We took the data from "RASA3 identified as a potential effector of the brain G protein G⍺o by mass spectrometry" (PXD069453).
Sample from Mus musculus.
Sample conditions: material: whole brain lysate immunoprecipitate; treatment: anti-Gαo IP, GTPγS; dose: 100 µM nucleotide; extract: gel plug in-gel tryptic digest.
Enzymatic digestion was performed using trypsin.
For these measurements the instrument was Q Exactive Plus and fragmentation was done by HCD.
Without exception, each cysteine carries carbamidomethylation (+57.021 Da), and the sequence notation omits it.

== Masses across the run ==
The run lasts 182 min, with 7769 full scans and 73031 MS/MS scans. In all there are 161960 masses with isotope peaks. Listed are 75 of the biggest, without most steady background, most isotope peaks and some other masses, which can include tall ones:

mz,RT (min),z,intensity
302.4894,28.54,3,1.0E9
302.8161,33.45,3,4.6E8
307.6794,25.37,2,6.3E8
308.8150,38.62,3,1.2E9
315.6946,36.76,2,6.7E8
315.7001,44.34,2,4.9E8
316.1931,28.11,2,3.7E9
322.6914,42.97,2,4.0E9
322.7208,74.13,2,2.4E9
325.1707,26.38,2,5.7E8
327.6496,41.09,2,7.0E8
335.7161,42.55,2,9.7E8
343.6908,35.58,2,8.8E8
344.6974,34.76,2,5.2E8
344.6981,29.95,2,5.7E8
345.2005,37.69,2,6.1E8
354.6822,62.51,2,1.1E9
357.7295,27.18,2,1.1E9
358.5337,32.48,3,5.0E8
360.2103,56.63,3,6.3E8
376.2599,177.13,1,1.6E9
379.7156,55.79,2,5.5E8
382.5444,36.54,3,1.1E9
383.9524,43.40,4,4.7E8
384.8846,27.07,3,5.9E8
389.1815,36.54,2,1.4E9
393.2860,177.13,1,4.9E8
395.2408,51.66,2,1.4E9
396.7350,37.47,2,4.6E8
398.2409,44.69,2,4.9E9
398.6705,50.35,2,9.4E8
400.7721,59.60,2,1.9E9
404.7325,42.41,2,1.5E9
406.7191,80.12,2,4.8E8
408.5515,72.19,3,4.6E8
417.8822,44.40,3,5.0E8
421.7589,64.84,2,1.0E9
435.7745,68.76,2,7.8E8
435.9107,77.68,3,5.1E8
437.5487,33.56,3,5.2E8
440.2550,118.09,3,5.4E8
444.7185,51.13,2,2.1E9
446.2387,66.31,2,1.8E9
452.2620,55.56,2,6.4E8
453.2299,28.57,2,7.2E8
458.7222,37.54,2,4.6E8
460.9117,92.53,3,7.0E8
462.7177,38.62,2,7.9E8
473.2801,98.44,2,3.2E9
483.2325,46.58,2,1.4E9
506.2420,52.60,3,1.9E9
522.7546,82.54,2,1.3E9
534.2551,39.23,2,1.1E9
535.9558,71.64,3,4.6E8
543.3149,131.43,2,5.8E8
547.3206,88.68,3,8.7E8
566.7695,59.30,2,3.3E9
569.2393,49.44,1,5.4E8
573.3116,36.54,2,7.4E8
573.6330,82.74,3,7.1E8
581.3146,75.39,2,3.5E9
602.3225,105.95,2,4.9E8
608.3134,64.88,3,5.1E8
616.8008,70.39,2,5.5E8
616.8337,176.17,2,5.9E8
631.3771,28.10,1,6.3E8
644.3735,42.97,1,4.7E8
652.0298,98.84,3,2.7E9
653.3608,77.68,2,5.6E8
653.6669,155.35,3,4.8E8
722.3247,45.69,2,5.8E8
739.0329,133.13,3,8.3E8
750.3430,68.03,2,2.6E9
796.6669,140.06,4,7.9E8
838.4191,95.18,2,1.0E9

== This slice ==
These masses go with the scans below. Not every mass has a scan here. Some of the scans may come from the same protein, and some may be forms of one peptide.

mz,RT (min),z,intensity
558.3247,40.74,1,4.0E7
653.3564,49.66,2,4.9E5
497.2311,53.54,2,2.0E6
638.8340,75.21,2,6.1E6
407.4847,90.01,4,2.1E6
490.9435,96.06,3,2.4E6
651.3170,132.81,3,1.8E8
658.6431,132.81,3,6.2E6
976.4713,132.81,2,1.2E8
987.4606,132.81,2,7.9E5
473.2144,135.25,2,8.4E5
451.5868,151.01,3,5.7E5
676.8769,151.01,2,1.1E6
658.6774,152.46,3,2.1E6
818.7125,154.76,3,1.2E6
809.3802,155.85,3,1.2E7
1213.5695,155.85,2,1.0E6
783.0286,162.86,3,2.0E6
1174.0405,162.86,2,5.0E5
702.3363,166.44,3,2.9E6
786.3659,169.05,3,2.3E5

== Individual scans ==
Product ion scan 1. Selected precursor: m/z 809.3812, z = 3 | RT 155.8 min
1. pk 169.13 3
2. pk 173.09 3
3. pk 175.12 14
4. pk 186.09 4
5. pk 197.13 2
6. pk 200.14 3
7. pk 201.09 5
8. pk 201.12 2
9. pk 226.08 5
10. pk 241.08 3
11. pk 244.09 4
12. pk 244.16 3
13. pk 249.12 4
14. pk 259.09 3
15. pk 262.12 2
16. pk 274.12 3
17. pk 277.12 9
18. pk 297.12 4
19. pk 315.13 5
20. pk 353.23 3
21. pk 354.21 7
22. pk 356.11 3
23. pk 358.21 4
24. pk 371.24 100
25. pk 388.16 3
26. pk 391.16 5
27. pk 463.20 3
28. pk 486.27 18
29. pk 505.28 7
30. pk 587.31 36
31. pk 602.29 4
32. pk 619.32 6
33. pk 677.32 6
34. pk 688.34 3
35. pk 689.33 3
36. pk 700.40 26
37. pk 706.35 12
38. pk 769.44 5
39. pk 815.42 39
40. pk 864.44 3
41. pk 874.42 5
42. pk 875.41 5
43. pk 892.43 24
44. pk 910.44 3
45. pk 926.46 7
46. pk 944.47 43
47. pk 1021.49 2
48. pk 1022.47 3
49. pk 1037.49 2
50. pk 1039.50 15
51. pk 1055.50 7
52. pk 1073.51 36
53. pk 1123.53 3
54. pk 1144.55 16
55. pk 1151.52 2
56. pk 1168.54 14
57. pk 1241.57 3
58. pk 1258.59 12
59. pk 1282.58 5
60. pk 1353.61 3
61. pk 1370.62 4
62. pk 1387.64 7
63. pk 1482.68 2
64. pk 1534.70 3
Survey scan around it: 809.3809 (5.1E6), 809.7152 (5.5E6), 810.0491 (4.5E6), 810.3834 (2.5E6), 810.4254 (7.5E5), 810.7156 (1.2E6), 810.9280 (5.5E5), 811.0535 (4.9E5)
Ion assignments: 169.13: internal-PV-28, 173.09: internal-AE-28, 175.12: y1, 186.09: internal-NA, 197.13: internal-PV, 200.14: b2, 201.09: internal-AE, 226.08: internal-EN-18, 241.08: internal-EE-18, 244.09: internal-EN, 249.12: internal-FE-28, 259.09: internal-EE, 262.12: internal-FN, 274.12: internal-SW, 277.12: internal-FE, 297.12: internal-ENA-18, 315.13: internal-ENA, 353.23: y3-18, 354.21: y3-17, 358.21: b4, 371.24: y3, 388.16: internal-NSW, 391.16: internal-FEN, 463.20: internal-WFE, 486.27: y4, 505.28: b5, 587.31: y5, 602.29: b6-17, 619.32: b6, 677.32: b12^2, 688.34: b7-18, 700.40: y6, 706.35: b7, 815.42: y7, 874.42: b8-18, 875.41: b8-17, 892.43: b8, 926.46: y8-18, 944.47: y8, 1021.49: b9-18, 1022.47: b9-17, 1039.50: b9, 1055.50: y9-18, 1073.51: y9, 1144.55: y10, 1151.52: b10-17, 1168.54: b10, 1241.57: y11-17, 1258.59: y11, 1282.58: b11, 1353.61: b12, 1387.64: y12, 1482.68: b13, 1534.70: y13
Potential peptides:
* KASAFNSWFENAEEDLTDPVR: firm, 99%

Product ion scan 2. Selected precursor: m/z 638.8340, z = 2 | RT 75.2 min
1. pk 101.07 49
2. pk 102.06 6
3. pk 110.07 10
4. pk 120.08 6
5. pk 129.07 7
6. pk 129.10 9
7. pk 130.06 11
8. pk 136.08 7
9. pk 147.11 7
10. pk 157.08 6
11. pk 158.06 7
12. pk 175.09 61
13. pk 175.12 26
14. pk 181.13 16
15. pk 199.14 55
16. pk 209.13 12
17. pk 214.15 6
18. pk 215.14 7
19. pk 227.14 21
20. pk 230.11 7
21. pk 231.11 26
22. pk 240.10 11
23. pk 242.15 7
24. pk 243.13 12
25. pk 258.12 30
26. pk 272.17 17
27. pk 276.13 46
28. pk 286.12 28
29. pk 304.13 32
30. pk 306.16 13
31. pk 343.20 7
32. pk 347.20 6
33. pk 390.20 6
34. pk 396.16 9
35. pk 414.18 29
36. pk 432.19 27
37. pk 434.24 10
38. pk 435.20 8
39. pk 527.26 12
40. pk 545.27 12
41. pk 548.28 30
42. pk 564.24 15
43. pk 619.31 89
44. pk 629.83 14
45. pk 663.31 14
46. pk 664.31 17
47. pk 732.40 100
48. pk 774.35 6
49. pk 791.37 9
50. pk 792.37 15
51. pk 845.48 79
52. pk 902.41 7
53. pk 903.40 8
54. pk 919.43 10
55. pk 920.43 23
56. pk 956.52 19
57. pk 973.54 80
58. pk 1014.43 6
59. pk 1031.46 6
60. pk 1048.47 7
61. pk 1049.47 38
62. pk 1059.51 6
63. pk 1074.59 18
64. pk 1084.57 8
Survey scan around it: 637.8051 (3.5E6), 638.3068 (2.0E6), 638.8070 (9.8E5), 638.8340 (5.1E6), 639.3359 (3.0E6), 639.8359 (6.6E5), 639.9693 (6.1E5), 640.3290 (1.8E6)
Ion assignments: 101.07: Q immonium, 175.09: a1, 175.12: y1, 214.15: internal-QL-28, 242.15: internal-QL, 276.13: a2, 286.12: b2-18, 304.13: b2, 343.20: internal-TQL, 347.20: y3, 414.18: b3-18, 432.19: b3, 434.24: y4, 527.26: b4-18, 545.27: b4, 548.28: y5, 619.31: y6, 629.83: prec-18^2, 732.40: y7, 845.48: y8, 956.52: y9-17, 973.54: y9, 1074.59: y10
Potential peptides:
* W[Oxidation]TQLLANSATR: good, 90%

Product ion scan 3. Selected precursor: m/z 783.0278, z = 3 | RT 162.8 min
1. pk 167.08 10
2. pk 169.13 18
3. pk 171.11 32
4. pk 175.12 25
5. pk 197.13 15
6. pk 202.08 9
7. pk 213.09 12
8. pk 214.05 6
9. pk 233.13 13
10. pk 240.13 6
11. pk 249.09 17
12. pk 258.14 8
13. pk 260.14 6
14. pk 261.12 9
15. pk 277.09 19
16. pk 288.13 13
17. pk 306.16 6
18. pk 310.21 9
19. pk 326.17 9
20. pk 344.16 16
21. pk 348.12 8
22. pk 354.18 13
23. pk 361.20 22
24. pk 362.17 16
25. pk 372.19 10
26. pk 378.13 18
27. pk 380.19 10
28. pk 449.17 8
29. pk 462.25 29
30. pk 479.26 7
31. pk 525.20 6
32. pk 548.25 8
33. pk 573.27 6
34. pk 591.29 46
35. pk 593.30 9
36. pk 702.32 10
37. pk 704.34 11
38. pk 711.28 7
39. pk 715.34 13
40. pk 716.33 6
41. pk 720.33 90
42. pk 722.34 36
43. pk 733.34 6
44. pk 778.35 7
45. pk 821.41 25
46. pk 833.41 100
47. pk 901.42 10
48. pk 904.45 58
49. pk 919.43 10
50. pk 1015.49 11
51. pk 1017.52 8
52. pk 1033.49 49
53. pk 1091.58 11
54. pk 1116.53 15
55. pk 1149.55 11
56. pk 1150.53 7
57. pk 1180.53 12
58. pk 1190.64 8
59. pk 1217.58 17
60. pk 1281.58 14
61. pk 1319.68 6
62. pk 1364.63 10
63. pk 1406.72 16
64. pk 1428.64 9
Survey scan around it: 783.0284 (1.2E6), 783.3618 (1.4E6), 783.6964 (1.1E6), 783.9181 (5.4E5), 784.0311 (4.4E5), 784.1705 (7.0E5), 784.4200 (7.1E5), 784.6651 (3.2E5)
Ion assignments: 171.11: b2, 175.12: y1, 202.08: internal-SN, 233.13: internal-PY-28, 240.13: b3-18, 258.14: b3, 260.14: internal-TW-28, 261.12: internal-PY, 277.09: internal-M[Oxidation]E, 288.13: internal-TW, 344.16: internal-PYT-18, 348.12: internal-M[Oxidation]EA, 354.18: b4-18, 361.20: y2, 362.17: internal-PYT, 372.19: b4, 378.13: internal-TM[Oxidation]E, 449.17: internal-TM[Oxidation]EA, 462.25: y3, 525.20: internal-FTM[Oxidation]E, 548.25: internal-PYTW, 573.27: y4-18, 591.29: y4, 702.32: y5-18, 715.34: b7-18, 720.33: y5, 733.34: b7, 833.41: y6, 901.42: b8-18, 904.45: y7, 919.43: b8, 1015.49: y8-18, 1033.49: y8, 1116.53: y9-64, 1180.53: y9, 1217.58: y10-64, 1281.58: y10, 1428.64: y11
Potential peptides:
* VASNPYTWFTM[Oxidation]EALEETWR: firm, 99%

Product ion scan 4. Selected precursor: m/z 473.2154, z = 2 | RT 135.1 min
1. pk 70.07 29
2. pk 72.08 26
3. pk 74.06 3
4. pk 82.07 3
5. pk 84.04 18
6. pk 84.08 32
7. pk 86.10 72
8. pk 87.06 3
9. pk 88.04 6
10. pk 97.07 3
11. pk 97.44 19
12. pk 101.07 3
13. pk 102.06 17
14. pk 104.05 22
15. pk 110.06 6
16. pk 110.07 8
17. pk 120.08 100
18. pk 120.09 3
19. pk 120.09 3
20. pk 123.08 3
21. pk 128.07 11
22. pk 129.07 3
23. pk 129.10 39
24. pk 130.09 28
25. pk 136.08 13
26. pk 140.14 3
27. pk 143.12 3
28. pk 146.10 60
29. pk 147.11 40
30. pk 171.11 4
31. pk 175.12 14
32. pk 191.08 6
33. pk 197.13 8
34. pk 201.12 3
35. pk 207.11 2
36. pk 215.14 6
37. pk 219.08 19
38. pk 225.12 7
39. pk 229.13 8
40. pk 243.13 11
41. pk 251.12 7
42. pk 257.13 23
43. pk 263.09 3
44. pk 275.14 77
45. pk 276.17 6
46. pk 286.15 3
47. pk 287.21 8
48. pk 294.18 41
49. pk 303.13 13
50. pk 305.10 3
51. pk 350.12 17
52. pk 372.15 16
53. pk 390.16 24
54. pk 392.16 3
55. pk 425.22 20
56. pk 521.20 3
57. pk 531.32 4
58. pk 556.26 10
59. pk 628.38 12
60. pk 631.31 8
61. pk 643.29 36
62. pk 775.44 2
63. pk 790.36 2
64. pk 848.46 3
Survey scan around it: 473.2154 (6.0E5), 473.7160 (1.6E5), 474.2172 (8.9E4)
Ion assignments: 84.04: E-18 immonium, 84.08: K-17 immonium, 102.06: E immonium, 104.05: M immonium, 120.08: F immonium, 128.07: a1, 129.10: y1-18, 130.09: y1-17, 147.11: y1, 191.08: internal-SM-28, 219.08: internal-SM, 263.09: internal-MM, 275.14: a2, 276.17: y2-18, 294.18: y2, 303.13: b2, 350.12: internal-SMM, 372.15: b3-18, 390.16: b3, 425.22: y3, 521.20: b4, 556.26: y4, 643.29: y5, 790.36: y6
Potential peptides:
* [Delta:H(2)C(2)]-EFSMMFK: good, 90%

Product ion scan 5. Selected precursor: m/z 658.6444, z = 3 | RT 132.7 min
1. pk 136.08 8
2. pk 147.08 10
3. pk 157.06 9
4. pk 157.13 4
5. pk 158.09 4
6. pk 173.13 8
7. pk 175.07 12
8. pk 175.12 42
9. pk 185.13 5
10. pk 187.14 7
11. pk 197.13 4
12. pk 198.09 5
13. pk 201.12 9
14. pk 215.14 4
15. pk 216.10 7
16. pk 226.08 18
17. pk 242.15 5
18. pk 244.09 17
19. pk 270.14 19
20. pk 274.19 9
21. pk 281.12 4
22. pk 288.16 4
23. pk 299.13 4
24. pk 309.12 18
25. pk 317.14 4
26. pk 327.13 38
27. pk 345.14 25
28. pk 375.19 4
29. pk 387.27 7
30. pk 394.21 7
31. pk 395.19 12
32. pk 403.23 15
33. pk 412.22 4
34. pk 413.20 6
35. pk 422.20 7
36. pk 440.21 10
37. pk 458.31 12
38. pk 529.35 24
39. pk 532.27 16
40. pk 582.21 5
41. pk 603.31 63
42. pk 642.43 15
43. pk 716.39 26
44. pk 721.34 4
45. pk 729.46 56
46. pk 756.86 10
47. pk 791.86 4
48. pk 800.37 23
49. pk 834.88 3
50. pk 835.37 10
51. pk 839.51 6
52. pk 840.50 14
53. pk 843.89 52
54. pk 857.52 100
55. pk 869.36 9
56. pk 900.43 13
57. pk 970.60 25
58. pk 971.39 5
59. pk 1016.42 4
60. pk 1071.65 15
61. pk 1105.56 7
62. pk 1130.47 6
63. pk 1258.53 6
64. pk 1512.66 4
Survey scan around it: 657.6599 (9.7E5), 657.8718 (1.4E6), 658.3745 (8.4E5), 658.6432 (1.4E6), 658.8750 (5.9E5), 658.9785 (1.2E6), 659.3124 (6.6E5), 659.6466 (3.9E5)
Ion assignments: 147.08: a2, 157.06: b2-18, 157.13: internal-LA-28, 158.09: y1-17, 173.13: internal-SL-28, 175.07: b2, 175.12: y1, 185.13: internal-LA, 201.12: internal-SL, 242.15: internal-QL, 270.14: b3-18, 288.16: b3, 375.19: b4, 403.23: y3, 532.27: y4, 603.31: y5, 716.39: y6, 721.34: y12^2, 756.86: y13^2, 791.86: y14-17^2, 800.37: y14^2, 834.88: y15-18^2, 835.37: y15-17^2, 843.89: y15^2, 869.36: b9, 900.43: y16^2, 1105.56: y9, 1130.47: b11, 1258.53: b12
Potential peptides:
* SSLSSAQADFNQLAELDR plus a sodium ion in place of a proton (+21.982 Da), site not determined: good, 90%

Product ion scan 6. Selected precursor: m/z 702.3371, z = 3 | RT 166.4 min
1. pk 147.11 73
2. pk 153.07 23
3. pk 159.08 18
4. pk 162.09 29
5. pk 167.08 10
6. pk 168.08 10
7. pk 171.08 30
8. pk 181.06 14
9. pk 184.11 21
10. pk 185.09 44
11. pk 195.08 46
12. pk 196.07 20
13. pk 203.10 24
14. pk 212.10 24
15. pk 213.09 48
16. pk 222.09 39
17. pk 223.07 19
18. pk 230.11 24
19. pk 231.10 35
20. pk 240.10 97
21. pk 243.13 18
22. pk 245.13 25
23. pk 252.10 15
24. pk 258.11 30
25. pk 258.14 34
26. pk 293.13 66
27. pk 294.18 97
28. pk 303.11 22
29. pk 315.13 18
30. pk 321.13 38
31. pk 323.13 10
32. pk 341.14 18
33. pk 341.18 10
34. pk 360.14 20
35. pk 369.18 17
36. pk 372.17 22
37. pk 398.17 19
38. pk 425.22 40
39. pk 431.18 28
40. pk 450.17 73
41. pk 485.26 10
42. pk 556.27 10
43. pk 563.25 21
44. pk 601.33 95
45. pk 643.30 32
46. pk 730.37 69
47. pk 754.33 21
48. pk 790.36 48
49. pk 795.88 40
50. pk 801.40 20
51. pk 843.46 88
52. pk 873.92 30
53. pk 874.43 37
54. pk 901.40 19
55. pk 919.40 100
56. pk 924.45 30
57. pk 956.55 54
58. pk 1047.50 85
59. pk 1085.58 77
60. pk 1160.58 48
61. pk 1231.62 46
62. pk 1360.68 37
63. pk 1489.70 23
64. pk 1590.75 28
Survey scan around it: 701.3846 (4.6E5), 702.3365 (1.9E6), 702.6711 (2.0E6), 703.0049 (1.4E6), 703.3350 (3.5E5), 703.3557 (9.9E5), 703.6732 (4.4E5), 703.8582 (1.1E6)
Compared with scan 4, the neutral mass is about 1159.57 Da heavier. Shared peaks include that scan's y1, y2, y3, y4, y5 and y6.
Ion assignments: 147.11: y1, 159.08: internal-TG, 185.09: internal-TT-18, 203.10: internal-TT, 213.09: internal-TE-18, 230.11: a2, 231.10: internal-TE, 240.10: b2-18, 258.11: b2, 258.14: internal-KE, 294.18: y2, 341.14: b3-18, 360.14: internal-TEE, 398.17: b4-18, 425.22: y3, 431.18: internal-TEEA, 556.27: y4, 643.30: y5, 790.36: y6, 795.88: y13^2, 873.92: y15^2, 874.43: y15^2 iso1, 901.40: y7-18, 919.40: y7, 924.45: y16^2, 1047.50: y8, 1160.58: y9, 1231.62: y10, 1489.70: y12, 1590.75: y13
Potential peptides:
* [Acetyl]-NTTGVTEEALKEFSMMFK: good, 85%

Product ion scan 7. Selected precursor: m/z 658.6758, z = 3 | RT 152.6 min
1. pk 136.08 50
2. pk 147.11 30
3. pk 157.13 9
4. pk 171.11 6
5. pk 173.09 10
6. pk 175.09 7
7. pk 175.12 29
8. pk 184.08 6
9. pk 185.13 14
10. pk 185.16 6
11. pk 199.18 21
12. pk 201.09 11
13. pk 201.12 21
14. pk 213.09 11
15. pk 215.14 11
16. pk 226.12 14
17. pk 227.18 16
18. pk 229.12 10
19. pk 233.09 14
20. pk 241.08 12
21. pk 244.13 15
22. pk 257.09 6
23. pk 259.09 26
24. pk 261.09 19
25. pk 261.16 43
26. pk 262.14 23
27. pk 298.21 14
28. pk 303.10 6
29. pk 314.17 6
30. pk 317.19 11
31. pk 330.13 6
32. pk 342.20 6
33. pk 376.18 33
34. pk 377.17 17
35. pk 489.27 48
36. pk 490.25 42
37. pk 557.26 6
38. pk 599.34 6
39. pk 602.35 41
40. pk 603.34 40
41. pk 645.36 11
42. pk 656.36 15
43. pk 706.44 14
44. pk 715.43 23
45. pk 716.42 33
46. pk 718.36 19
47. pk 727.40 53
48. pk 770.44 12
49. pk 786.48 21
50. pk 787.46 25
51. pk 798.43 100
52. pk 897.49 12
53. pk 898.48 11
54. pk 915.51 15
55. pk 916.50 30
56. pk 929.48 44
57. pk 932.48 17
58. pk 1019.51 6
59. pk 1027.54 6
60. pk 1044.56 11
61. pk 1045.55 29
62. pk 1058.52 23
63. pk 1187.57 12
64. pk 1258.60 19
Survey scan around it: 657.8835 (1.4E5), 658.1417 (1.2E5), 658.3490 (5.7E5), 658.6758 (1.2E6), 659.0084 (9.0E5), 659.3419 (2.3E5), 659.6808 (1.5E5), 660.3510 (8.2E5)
Ion assignments: 147.11: y1, 157.13: internal-AL-28, 171.11: internal-LG, 173.09: internal-EA-28, 185.13: internal-AL, 199.18: internal-LI-28, 201.09: internal-EA, 201.12: internal-DL-28, 227.18: internal-LI, 229.12: internal-DL, 233.09: internal-ME-28, 241.08: internal-EE-18, 244.13: y2-18, 259.09: internal-EE, 261.09: internal-ME, 262.14: y2, 298.21: internal-ALI, 314.17: internal-EAL, 330.13: internal-EEA, 342.20: internal-ILD, 377.17: y3, 490.25: y4, 599.34: b5, 603.34: y5, 656.36: b6, 716.42: y6, 727.40: b7, 770.44: y7-17, 787.46: y7, 798.43: b8, 898.48: y8-18, 916.50: y8, 929.48: b9, 1027.54: y9-18, 1045.55: y9, 1058.52: b10, 1187.57: b11, 1258.60: b12
Potential peptides:
* KIEDLGAAMEEALILDN[Deamidated]K: fair, 75%

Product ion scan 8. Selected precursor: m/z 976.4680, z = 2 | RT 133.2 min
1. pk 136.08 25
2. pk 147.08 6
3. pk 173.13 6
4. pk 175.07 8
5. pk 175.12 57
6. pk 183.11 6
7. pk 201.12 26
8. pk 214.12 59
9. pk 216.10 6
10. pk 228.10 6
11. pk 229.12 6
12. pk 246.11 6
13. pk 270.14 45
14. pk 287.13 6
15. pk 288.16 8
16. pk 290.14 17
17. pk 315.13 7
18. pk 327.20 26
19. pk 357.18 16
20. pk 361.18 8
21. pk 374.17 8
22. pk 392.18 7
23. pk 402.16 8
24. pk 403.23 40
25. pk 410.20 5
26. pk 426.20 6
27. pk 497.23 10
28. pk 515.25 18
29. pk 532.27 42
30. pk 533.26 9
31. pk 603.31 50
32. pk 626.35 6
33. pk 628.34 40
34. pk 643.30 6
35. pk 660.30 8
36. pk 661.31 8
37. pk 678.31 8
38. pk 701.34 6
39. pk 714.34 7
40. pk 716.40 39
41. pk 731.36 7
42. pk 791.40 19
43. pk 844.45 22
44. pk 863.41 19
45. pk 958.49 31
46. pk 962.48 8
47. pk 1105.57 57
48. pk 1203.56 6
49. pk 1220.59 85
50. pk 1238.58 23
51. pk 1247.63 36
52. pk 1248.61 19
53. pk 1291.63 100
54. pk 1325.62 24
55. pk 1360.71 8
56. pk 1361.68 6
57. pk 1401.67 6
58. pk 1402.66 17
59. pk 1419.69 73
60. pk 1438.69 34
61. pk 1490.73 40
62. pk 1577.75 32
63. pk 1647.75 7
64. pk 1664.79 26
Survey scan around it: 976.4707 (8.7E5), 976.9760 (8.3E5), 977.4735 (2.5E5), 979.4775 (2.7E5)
Relative to scan 5, this peptide measures about 21.99 Da lighter. Recurring here: scan 5's b2, b3, y1, y3, y4, y5, y6 and y9.
Ion assignments: 147.08: a2, 173.13: internal-SL-28, 175.07: b2, 175.12: y1, 183.11: internal-SL-18, 201.12: internal-SL, 228.10: internal-SSA-18, 229.12: internal-LD, 246.11: internal-SSA, 270.14: b3-18, 287.13: internal-SAQ, 288.16: b3, 290.14: y2, 315.13: internal-QAD, 357.18: b4-18, 374.17: internal-SSAQ, 403.23: y3, 515.25: b6-18, 532.27: y4, 533.26: b6, 603.31: y5, 643.30: b7-18, 661.31: b7, 701.34: y12-18^2, 714.34: b8-18, 716.40: y6, 844.45: y7, 958.49: y8, 1105.57: y9, 1203.56: y10-17, 1220.59: y10, 1291.63: y11, 1401.67: y12-18, 1402.66: b14-18, 1419.69: y12, 1490.73: y13, 1577.75: y14, 1647.75: y15-17, 1664.79: y15
Potential peptides:
* SSLSSAQADFNQLAELDR: firm, 99%

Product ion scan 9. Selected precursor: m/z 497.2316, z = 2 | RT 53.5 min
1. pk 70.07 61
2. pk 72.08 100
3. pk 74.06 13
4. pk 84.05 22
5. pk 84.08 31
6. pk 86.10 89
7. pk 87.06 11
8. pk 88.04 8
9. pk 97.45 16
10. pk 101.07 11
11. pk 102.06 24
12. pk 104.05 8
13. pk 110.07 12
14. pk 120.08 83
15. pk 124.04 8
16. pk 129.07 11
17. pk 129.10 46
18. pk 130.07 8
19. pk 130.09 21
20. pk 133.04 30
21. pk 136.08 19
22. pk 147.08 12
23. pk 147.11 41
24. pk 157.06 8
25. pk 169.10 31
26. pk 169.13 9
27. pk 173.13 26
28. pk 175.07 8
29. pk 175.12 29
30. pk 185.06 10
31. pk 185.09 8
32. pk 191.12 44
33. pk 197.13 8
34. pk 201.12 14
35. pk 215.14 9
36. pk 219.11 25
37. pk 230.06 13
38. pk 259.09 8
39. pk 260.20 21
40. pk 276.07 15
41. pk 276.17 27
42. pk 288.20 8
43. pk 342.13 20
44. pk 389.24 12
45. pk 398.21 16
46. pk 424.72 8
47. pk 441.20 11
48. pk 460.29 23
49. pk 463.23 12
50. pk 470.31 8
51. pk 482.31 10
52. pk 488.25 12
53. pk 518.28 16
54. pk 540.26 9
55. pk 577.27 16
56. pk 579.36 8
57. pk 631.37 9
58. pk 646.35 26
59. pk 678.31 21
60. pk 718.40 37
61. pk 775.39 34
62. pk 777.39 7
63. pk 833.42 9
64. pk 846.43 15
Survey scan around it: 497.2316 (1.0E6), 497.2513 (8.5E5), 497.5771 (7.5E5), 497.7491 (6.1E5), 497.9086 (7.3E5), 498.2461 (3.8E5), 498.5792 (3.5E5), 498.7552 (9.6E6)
Ion assignments: 84.05: E-18 immonium, 84.08: K-17 immonium, 86.10: L/I immonium, 102.06: E immonium, 129.10: y1-18, 130.09: y1-17, 133.04: a1, 147.11: y1, 260.20: y2, 276.07: b2, 389.24: y3, 518.28: y4, 631.37: y5, 718.40: y6, 833.42: y7
Potential peptides:
* CN[Deamidated]SLEEIK: firm, 99%

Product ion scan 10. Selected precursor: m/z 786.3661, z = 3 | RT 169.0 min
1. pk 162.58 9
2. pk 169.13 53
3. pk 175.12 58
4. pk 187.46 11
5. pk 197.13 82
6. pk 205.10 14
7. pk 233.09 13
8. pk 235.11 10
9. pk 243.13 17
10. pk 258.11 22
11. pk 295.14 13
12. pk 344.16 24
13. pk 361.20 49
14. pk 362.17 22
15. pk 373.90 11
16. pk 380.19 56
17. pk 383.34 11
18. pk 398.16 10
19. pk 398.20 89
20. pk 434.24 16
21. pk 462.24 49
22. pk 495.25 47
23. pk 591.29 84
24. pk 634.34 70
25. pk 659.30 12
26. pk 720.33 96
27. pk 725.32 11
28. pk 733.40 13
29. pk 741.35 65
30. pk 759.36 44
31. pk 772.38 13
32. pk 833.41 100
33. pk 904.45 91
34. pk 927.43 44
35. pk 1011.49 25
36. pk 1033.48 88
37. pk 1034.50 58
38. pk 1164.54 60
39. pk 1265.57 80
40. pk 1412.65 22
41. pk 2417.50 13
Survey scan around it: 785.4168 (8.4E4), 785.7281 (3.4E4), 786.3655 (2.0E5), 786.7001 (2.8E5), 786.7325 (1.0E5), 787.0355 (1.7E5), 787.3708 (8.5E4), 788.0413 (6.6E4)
Against scan 3, this peptide measures about 10.01 Da heavier. Shared peaks include scan 3's y1, y2, y3, y4, y5, y6 and y7.
Ion assignments: 169.13: a2, 175.12: y1, 197.13: b2, 205.10: internal-TM-28, 233.09: internal-TM, 243.13: internal-LE, 344.16: internal-PYT-18, 361.20: y2, 362.17: internal-PYT, 380.19: b4-18, 398.20: b4, 462.24: y3, 495.25: b5, 591.29: y4, 720.33: y5, 741.35: b7-18, 759.36: b7, 833.41: y6, 904.45: y7, 927.43: b8-18, 1164.54: y9, 1265.57: y10, 1412.65: y11
Potential peptides:
* [Delta:H(2)C(2)]-VASNPYTWFTMEALEETWR: good, 90%

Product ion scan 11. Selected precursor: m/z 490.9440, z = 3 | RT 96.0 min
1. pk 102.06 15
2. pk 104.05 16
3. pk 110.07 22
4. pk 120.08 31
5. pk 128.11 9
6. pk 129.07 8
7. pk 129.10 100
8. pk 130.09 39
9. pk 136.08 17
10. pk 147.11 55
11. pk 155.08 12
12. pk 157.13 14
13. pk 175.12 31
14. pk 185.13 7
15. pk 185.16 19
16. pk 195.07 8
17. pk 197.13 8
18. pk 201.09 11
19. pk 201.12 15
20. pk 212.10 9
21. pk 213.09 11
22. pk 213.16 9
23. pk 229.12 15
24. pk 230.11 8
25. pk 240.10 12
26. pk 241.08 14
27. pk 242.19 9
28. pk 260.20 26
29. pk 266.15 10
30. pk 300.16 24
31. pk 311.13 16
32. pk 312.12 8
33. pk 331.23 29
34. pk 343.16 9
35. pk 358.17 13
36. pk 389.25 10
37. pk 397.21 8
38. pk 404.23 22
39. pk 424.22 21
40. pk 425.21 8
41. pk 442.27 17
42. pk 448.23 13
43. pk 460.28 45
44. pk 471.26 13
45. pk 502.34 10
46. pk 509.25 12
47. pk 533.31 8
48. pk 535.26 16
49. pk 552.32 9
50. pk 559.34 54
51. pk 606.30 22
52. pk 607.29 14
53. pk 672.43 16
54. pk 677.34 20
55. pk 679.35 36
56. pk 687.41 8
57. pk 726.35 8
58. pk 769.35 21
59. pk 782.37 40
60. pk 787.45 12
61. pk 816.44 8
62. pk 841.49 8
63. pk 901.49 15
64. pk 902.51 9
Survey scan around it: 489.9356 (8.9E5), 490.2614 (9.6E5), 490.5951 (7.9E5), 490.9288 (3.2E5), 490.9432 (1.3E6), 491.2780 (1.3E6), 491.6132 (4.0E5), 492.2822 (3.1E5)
Ion assignments: 102.06: E immonium, 129.10: y1-18, 130.09: y1-17, 147.11: y1, 230.11: a2, 240.10: b2-18, 241.08: b2-17, 242.19: y2-18, 260.20: y2, 300.16: internal-VEA, 311.13: b3-18, 312.12: b3-17, 331.23: y3, 343.16: internal-NDL, 358.17: internal-KND, 424.22: b4-18, 425.21: b4-17, 442.27: y4-18, 448.23: b8-17^2, 460.28: y4, 471.26: internal-LKND, 552.32: b5-18, 559.34: y5, 672.43: y6, 782.37: b7-17, 787.45: y7, 901.49: y8
Potential peptides:
* QEALKNDLVEALK: firm, 99%

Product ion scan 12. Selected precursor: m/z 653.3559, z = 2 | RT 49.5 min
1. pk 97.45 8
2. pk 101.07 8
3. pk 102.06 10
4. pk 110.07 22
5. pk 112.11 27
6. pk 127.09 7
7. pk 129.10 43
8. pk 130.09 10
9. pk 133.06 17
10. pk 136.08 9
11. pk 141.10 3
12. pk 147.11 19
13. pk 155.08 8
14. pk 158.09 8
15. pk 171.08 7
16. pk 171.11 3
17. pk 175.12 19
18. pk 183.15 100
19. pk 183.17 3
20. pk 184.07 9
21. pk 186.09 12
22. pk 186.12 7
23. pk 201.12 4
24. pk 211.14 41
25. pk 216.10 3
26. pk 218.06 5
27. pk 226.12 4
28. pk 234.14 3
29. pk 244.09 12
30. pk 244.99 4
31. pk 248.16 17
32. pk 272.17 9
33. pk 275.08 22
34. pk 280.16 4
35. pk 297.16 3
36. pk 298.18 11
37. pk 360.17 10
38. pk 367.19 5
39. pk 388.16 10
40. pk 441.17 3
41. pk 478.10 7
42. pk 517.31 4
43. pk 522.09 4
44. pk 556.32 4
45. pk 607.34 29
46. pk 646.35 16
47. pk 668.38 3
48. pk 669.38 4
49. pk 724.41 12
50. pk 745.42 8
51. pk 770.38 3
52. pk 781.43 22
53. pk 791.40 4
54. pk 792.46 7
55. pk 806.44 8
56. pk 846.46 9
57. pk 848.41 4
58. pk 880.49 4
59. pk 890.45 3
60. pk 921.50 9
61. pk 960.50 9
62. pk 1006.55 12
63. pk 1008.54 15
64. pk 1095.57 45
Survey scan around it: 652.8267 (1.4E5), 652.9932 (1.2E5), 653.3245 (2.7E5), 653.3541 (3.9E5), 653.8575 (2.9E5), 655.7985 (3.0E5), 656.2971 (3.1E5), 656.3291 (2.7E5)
Ion assignments: 102.06: E immonium, 129.10: y1-18, 130.09: y1-17, 136.08: Y immonium, 147.11: y1, 183.15: a2, 186.12: internal-GK, 201.12: internal-LS, 211.14: b2, 248.16: y2, 280.16: b3-18, 298.18: b3, 367.19: b4-18, 607.34: y5, 792.46: y7, 921.50: y8, 1008.54: y9, 1095.57: y10
Potential peptides:
* [Delta:H(2)C(2)]-ALSSEGKPYVTK: fair, 80%

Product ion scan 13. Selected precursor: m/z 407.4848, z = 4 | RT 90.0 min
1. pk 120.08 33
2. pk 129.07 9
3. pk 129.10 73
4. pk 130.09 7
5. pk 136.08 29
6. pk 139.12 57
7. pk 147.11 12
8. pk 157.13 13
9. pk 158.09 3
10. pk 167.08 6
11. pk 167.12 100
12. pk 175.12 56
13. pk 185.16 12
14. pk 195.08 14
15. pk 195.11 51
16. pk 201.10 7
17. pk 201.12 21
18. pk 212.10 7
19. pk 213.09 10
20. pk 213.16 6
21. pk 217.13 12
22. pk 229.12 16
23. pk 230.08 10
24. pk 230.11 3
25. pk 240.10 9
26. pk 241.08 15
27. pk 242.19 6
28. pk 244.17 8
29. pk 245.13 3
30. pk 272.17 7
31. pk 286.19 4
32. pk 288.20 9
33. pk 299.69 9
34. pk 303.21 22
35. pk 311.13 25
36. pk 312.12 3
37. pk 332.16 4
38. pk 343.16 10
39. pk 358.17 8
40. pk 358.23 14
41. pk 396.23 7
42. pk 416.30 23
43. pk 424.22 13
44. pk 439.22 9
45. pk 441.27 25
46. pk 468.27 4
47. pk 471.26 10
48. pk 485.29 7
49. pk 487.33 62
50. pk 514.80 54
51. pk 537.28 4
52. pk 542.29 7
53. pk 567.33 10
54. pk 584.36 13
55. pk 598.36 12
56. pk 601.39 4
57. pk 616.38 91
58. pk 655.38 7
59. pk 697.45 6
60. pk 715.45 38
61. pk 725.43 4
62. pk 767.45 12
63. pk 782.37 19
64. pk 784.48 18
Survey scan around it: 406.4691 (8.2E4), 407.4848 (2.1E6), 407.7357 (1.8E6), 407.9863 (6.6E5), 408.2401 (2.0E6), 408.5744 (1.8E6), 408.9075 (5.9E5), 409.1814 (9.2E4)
Against scan 11, this peptide measures about 156.10 Da heavier. Moved by the same mass: that scan's y1 to 303.21 (y2 here), y2 to 416.30 (y3 here), y3 to 487.33 (y4 here), y4 to 616.38 (y5 here), y5 to 715.45 (y6 here).
Ion assignments: 158.09: y1-17, 175.12: y1, 230.11: a2, 240.10: b2-18, 241.08: b2-17, 244.17: y4^2, 286.19: y2-17, 299.69: y5-18^2, 303.21: y2, 311.13: b3-18, 312.12: b3-17, 343.16: internal-NDL, 358.17: internal-KND, 358.23: y6^2, 416.30: y3, 424.22: b4-18, 471.26: internal-LKND, 487.33: y4, 598.36: y5-18, 616.38: y5, 715.45: y6, 782.37: b7-17
Potential peptides:
* QEALKNDLVEALKR: good, 90%

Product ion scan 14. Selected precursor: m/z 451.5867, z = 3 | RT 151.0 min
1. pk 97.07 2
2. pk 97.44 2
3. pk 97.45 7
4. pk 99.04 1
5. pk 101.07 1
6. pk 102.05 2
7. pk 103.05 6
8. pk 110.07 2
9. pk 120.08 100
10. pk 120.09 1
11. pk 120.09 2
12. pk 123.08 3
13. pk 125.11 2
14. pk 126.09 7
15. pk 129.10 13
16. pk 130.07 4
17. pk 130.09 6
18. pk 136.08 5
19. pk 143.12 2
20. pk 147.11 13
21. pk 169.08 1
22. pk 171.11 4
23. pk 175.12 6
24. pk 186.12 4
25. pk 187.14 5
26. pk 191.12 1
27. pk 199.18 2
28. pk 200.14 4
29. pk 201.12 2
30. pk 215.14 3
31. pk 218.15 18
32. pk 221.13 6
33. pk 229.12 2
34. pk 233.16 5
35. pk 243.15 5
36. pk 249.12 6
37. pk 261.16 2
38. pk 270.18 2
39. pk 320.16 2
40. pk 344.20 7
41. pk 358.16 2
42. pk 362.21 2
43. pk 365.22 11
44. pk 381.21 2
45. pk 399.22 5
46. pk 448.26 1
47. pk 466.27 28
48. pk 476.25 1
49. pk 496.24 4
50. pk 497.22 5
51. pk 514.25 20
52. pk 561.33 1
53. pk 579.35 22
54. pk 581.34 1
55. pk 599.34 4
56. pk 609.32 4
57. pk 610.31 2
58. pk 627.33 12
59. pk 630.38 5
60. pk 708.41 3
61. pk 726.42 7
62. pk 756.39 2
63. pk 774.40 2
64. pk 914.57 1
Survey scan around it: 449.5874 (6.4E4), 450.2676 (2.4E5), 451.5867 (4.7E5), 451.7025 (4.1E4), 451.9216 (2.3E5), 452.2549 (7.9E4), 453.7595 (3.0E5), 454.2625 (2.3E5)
Ion assignments: 102.05: E immonium, 120.08: F immonium, 129.10: y1-18, 130.09: y1-17, 143.12: a1, 147.11: y1, 171.11: b1, 187.14: internal-LT-28, 200.14: y2-18, 201.12: y2-17, 215.14: internal-LT, 218.15: y2, 221.13: internal-TF-28, 229.12: internal-VE, 233.16: internal-LF-28, 249.12: internal-TF, 261.16: internal-LF, 270.18: b2, 320.16: internal-TFA, 344.20: internal-FLT-18, 358.16: internal-EDL, 362.21: internal-FLT, 365.22: y3, 381.21: b3-18, 399.22: b3, 448.26: y4-18, 466.27: y4, 496.24: b4-18, 497.22: b4-17, 514.25: b4, 561.33: y5-18, 579.35: y5, 599.34: a5, 609.32: b5-18, 610.31: b5-17, 627.33: b5, 708.41: y6-18, 726.42: y6, 756.39: b6-18, 774.40: b6
Potential peptides:
* [Acetyl]-KVEDLFLTFAK: good, 90%

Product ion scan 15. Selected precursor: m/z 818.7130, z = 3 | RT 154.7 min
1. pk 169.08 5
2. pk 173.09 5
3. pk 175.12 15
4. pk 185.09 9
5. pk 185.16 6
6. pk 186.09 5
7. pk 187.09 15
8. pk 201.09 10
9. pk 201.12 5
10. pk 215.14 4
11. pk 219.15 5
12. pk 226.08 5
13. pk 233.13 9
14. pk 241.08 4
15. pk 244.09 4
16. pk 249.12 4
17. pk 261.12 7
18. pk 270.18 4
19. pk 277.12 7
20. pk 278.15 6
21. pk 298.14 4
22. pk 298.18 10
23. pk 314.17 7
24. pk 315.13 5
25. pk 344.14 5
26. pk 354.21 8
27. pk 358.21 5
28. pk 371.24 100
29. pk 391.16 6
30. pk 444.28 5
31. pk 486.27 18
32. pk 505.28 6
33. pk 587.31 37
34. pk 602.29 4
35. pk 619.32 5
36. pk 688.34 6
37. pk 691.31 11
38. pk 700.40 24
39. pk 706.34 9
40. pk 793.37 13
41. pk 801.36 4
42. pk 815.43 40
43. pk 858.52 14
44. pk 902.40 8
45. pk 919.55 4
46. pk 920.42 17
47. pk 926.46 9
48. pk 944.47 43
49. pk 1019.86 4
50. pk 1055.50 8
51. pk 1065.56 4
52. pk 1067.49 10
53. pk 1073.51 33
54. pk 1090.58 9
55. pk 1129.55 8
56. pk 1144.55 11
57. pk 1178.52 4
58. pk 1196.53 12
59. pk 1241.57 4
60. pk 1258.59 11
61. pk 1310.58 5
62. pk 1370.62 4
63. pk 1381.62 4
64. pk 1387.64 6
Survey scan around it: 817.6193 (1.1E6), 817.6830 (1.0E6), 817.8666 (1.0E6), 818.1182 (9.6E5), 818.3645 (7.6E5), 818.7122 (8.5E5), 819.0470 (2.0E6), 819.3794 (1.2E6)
Against scan 1, the neutral mass is about 28.00 Da heavier. The peaks in common include that scan's y5, y6, y7, y8, y9, y10, y11 and y12. Moved by the same mass: scan 1's b8 to 920.42, b9 to 1067.49, b10 to 1196.53, b11 to 1310.58, b12 to 1381.62.
Ion assignments: 173.09: internal-AE-28, 175.12: y1, 186.09: internal-NA, 201.09: internal-AE, 215.14: internal-LT, 226.08: internal-EN-18, 244.09: internal-EN, 249.12: internal-FE-28, 277.12: internal-FE, 315.13: internal-ENA, 354.21: y3-17, 358.21: b4, 371.24: y3, 391.16: internal-FEN, 486.27: y4, 505.28: b5, 587.31: y5, 602.29: b6-17, 619.32: b6, 691.31: b12^2, 700.40: y6, 815.43: y7, 902.40: b8-18, 920.42: b8, 926.46: y8-18, 944.47: y8, 1055.50: y9-18, 1067.49: b9, 1073.51: y9, 1144.55: y10, 1178.52: b10-18, 1196.53: b10, 1241.57: y11-17, 1258.59: y11, 1310.58: b11, 1370.62: y12-17, 1381.62: b12, 1387.64: y12
Potential peptides:
* KASAFNS[Formyl]WFENAEEDLTDPVR: fair, 70%

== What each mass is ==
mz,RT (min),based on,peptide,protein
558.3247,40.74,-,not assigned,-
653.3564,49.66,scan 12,[Delta:H(2)C(2)]-ALSSEGKPYVTK (uncertain),"Sptan1, if the peptide is right"
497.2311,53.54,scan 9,CN[Deamidated]SLEEIK,Sptan1
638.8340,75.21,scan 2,W[Oxidation]TQLLANSATR,Sptan1
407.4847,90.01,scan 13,QEALKNDLVEALKR,Capzb (or a close relative)
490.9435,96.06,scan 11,QEALKNDLVEALK,Capzb (or a close relative)
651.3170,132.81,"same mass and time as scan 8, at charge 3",SSLSSAQADFNQLAELDR,Sptan1
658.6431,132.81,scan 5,SSLSSAQADFNQLAELDR with a sodium ion in place of a proton (+21.982 Da) (unlocalised),Sptan1
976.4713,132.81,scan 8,SSLSSAQADFNQLAELDR,Sptan1
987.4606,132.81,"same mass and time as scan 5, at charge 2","SSLSSAQADFNQLAELDR, carrying a sodium ion in place of a proton (+21.982 Da) at an undetermined site",Sptan1
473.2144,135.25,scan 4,[Delta:H(2)C(2)]-EFSMMFK,Sptan1
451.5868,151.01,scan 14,[Acetyl]-KVEDLFLTFAK,Sptan1
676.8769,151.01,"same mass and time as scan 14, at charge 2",[Acetyl]-KVEDLFLTFAK,Sptan1
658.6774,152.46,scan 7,KIEDLGAAMEEALILDN[Deamidated]K (uncertain),"Sptan1, if the peptide is right"
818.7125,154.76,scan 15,KASAFNS[Formyl]WFENAEEDLTDPVR (uncertain),"Sptan1, if the peptide is right"
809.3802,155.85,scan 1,KASAFNSWFENAEEDLTDPVR,Sptan1
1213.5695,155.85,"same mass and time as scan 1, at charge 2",KASAFNSWFENAEEDLTDPVR,Sptan1
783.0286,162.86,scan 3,VASNPYTWFTM[Oxidation]EALEETWR,Sptan1
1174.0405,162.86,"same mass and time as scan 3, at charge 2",VASNPYTWFTM[Oxidation]EALEETWR,Sptan1
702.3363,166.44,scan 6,[Acetyl]-NTTGVTEEALKEFSMMFK,Sptan1
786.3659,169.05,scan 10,[Delta:H(2)C(2)]-VASNPYTWFTMEALEETWR,Sptan1

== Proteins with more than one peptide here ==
- Scans 1, 2, 3, 4, 5, 6, 8, 9, 10 and 14: 8 peptides of Spectrin alpha chain, non-erythrocytic 1 (Sptan1, P16546). These scans cover residues 2065-2075, 2088-2127, 2138-2155, 2162-2180 and 2316-2333 of its 2472 residues. Scans 7, 12 and 15 may belong here too.
- Scans 11 and 13: 2 peptides of Isoform 2 of F-actin-capping protein subunit beta (Capzb, P47757-2). These scans cover residues 255-268 of its 272 residues. Each could also come from a close relative.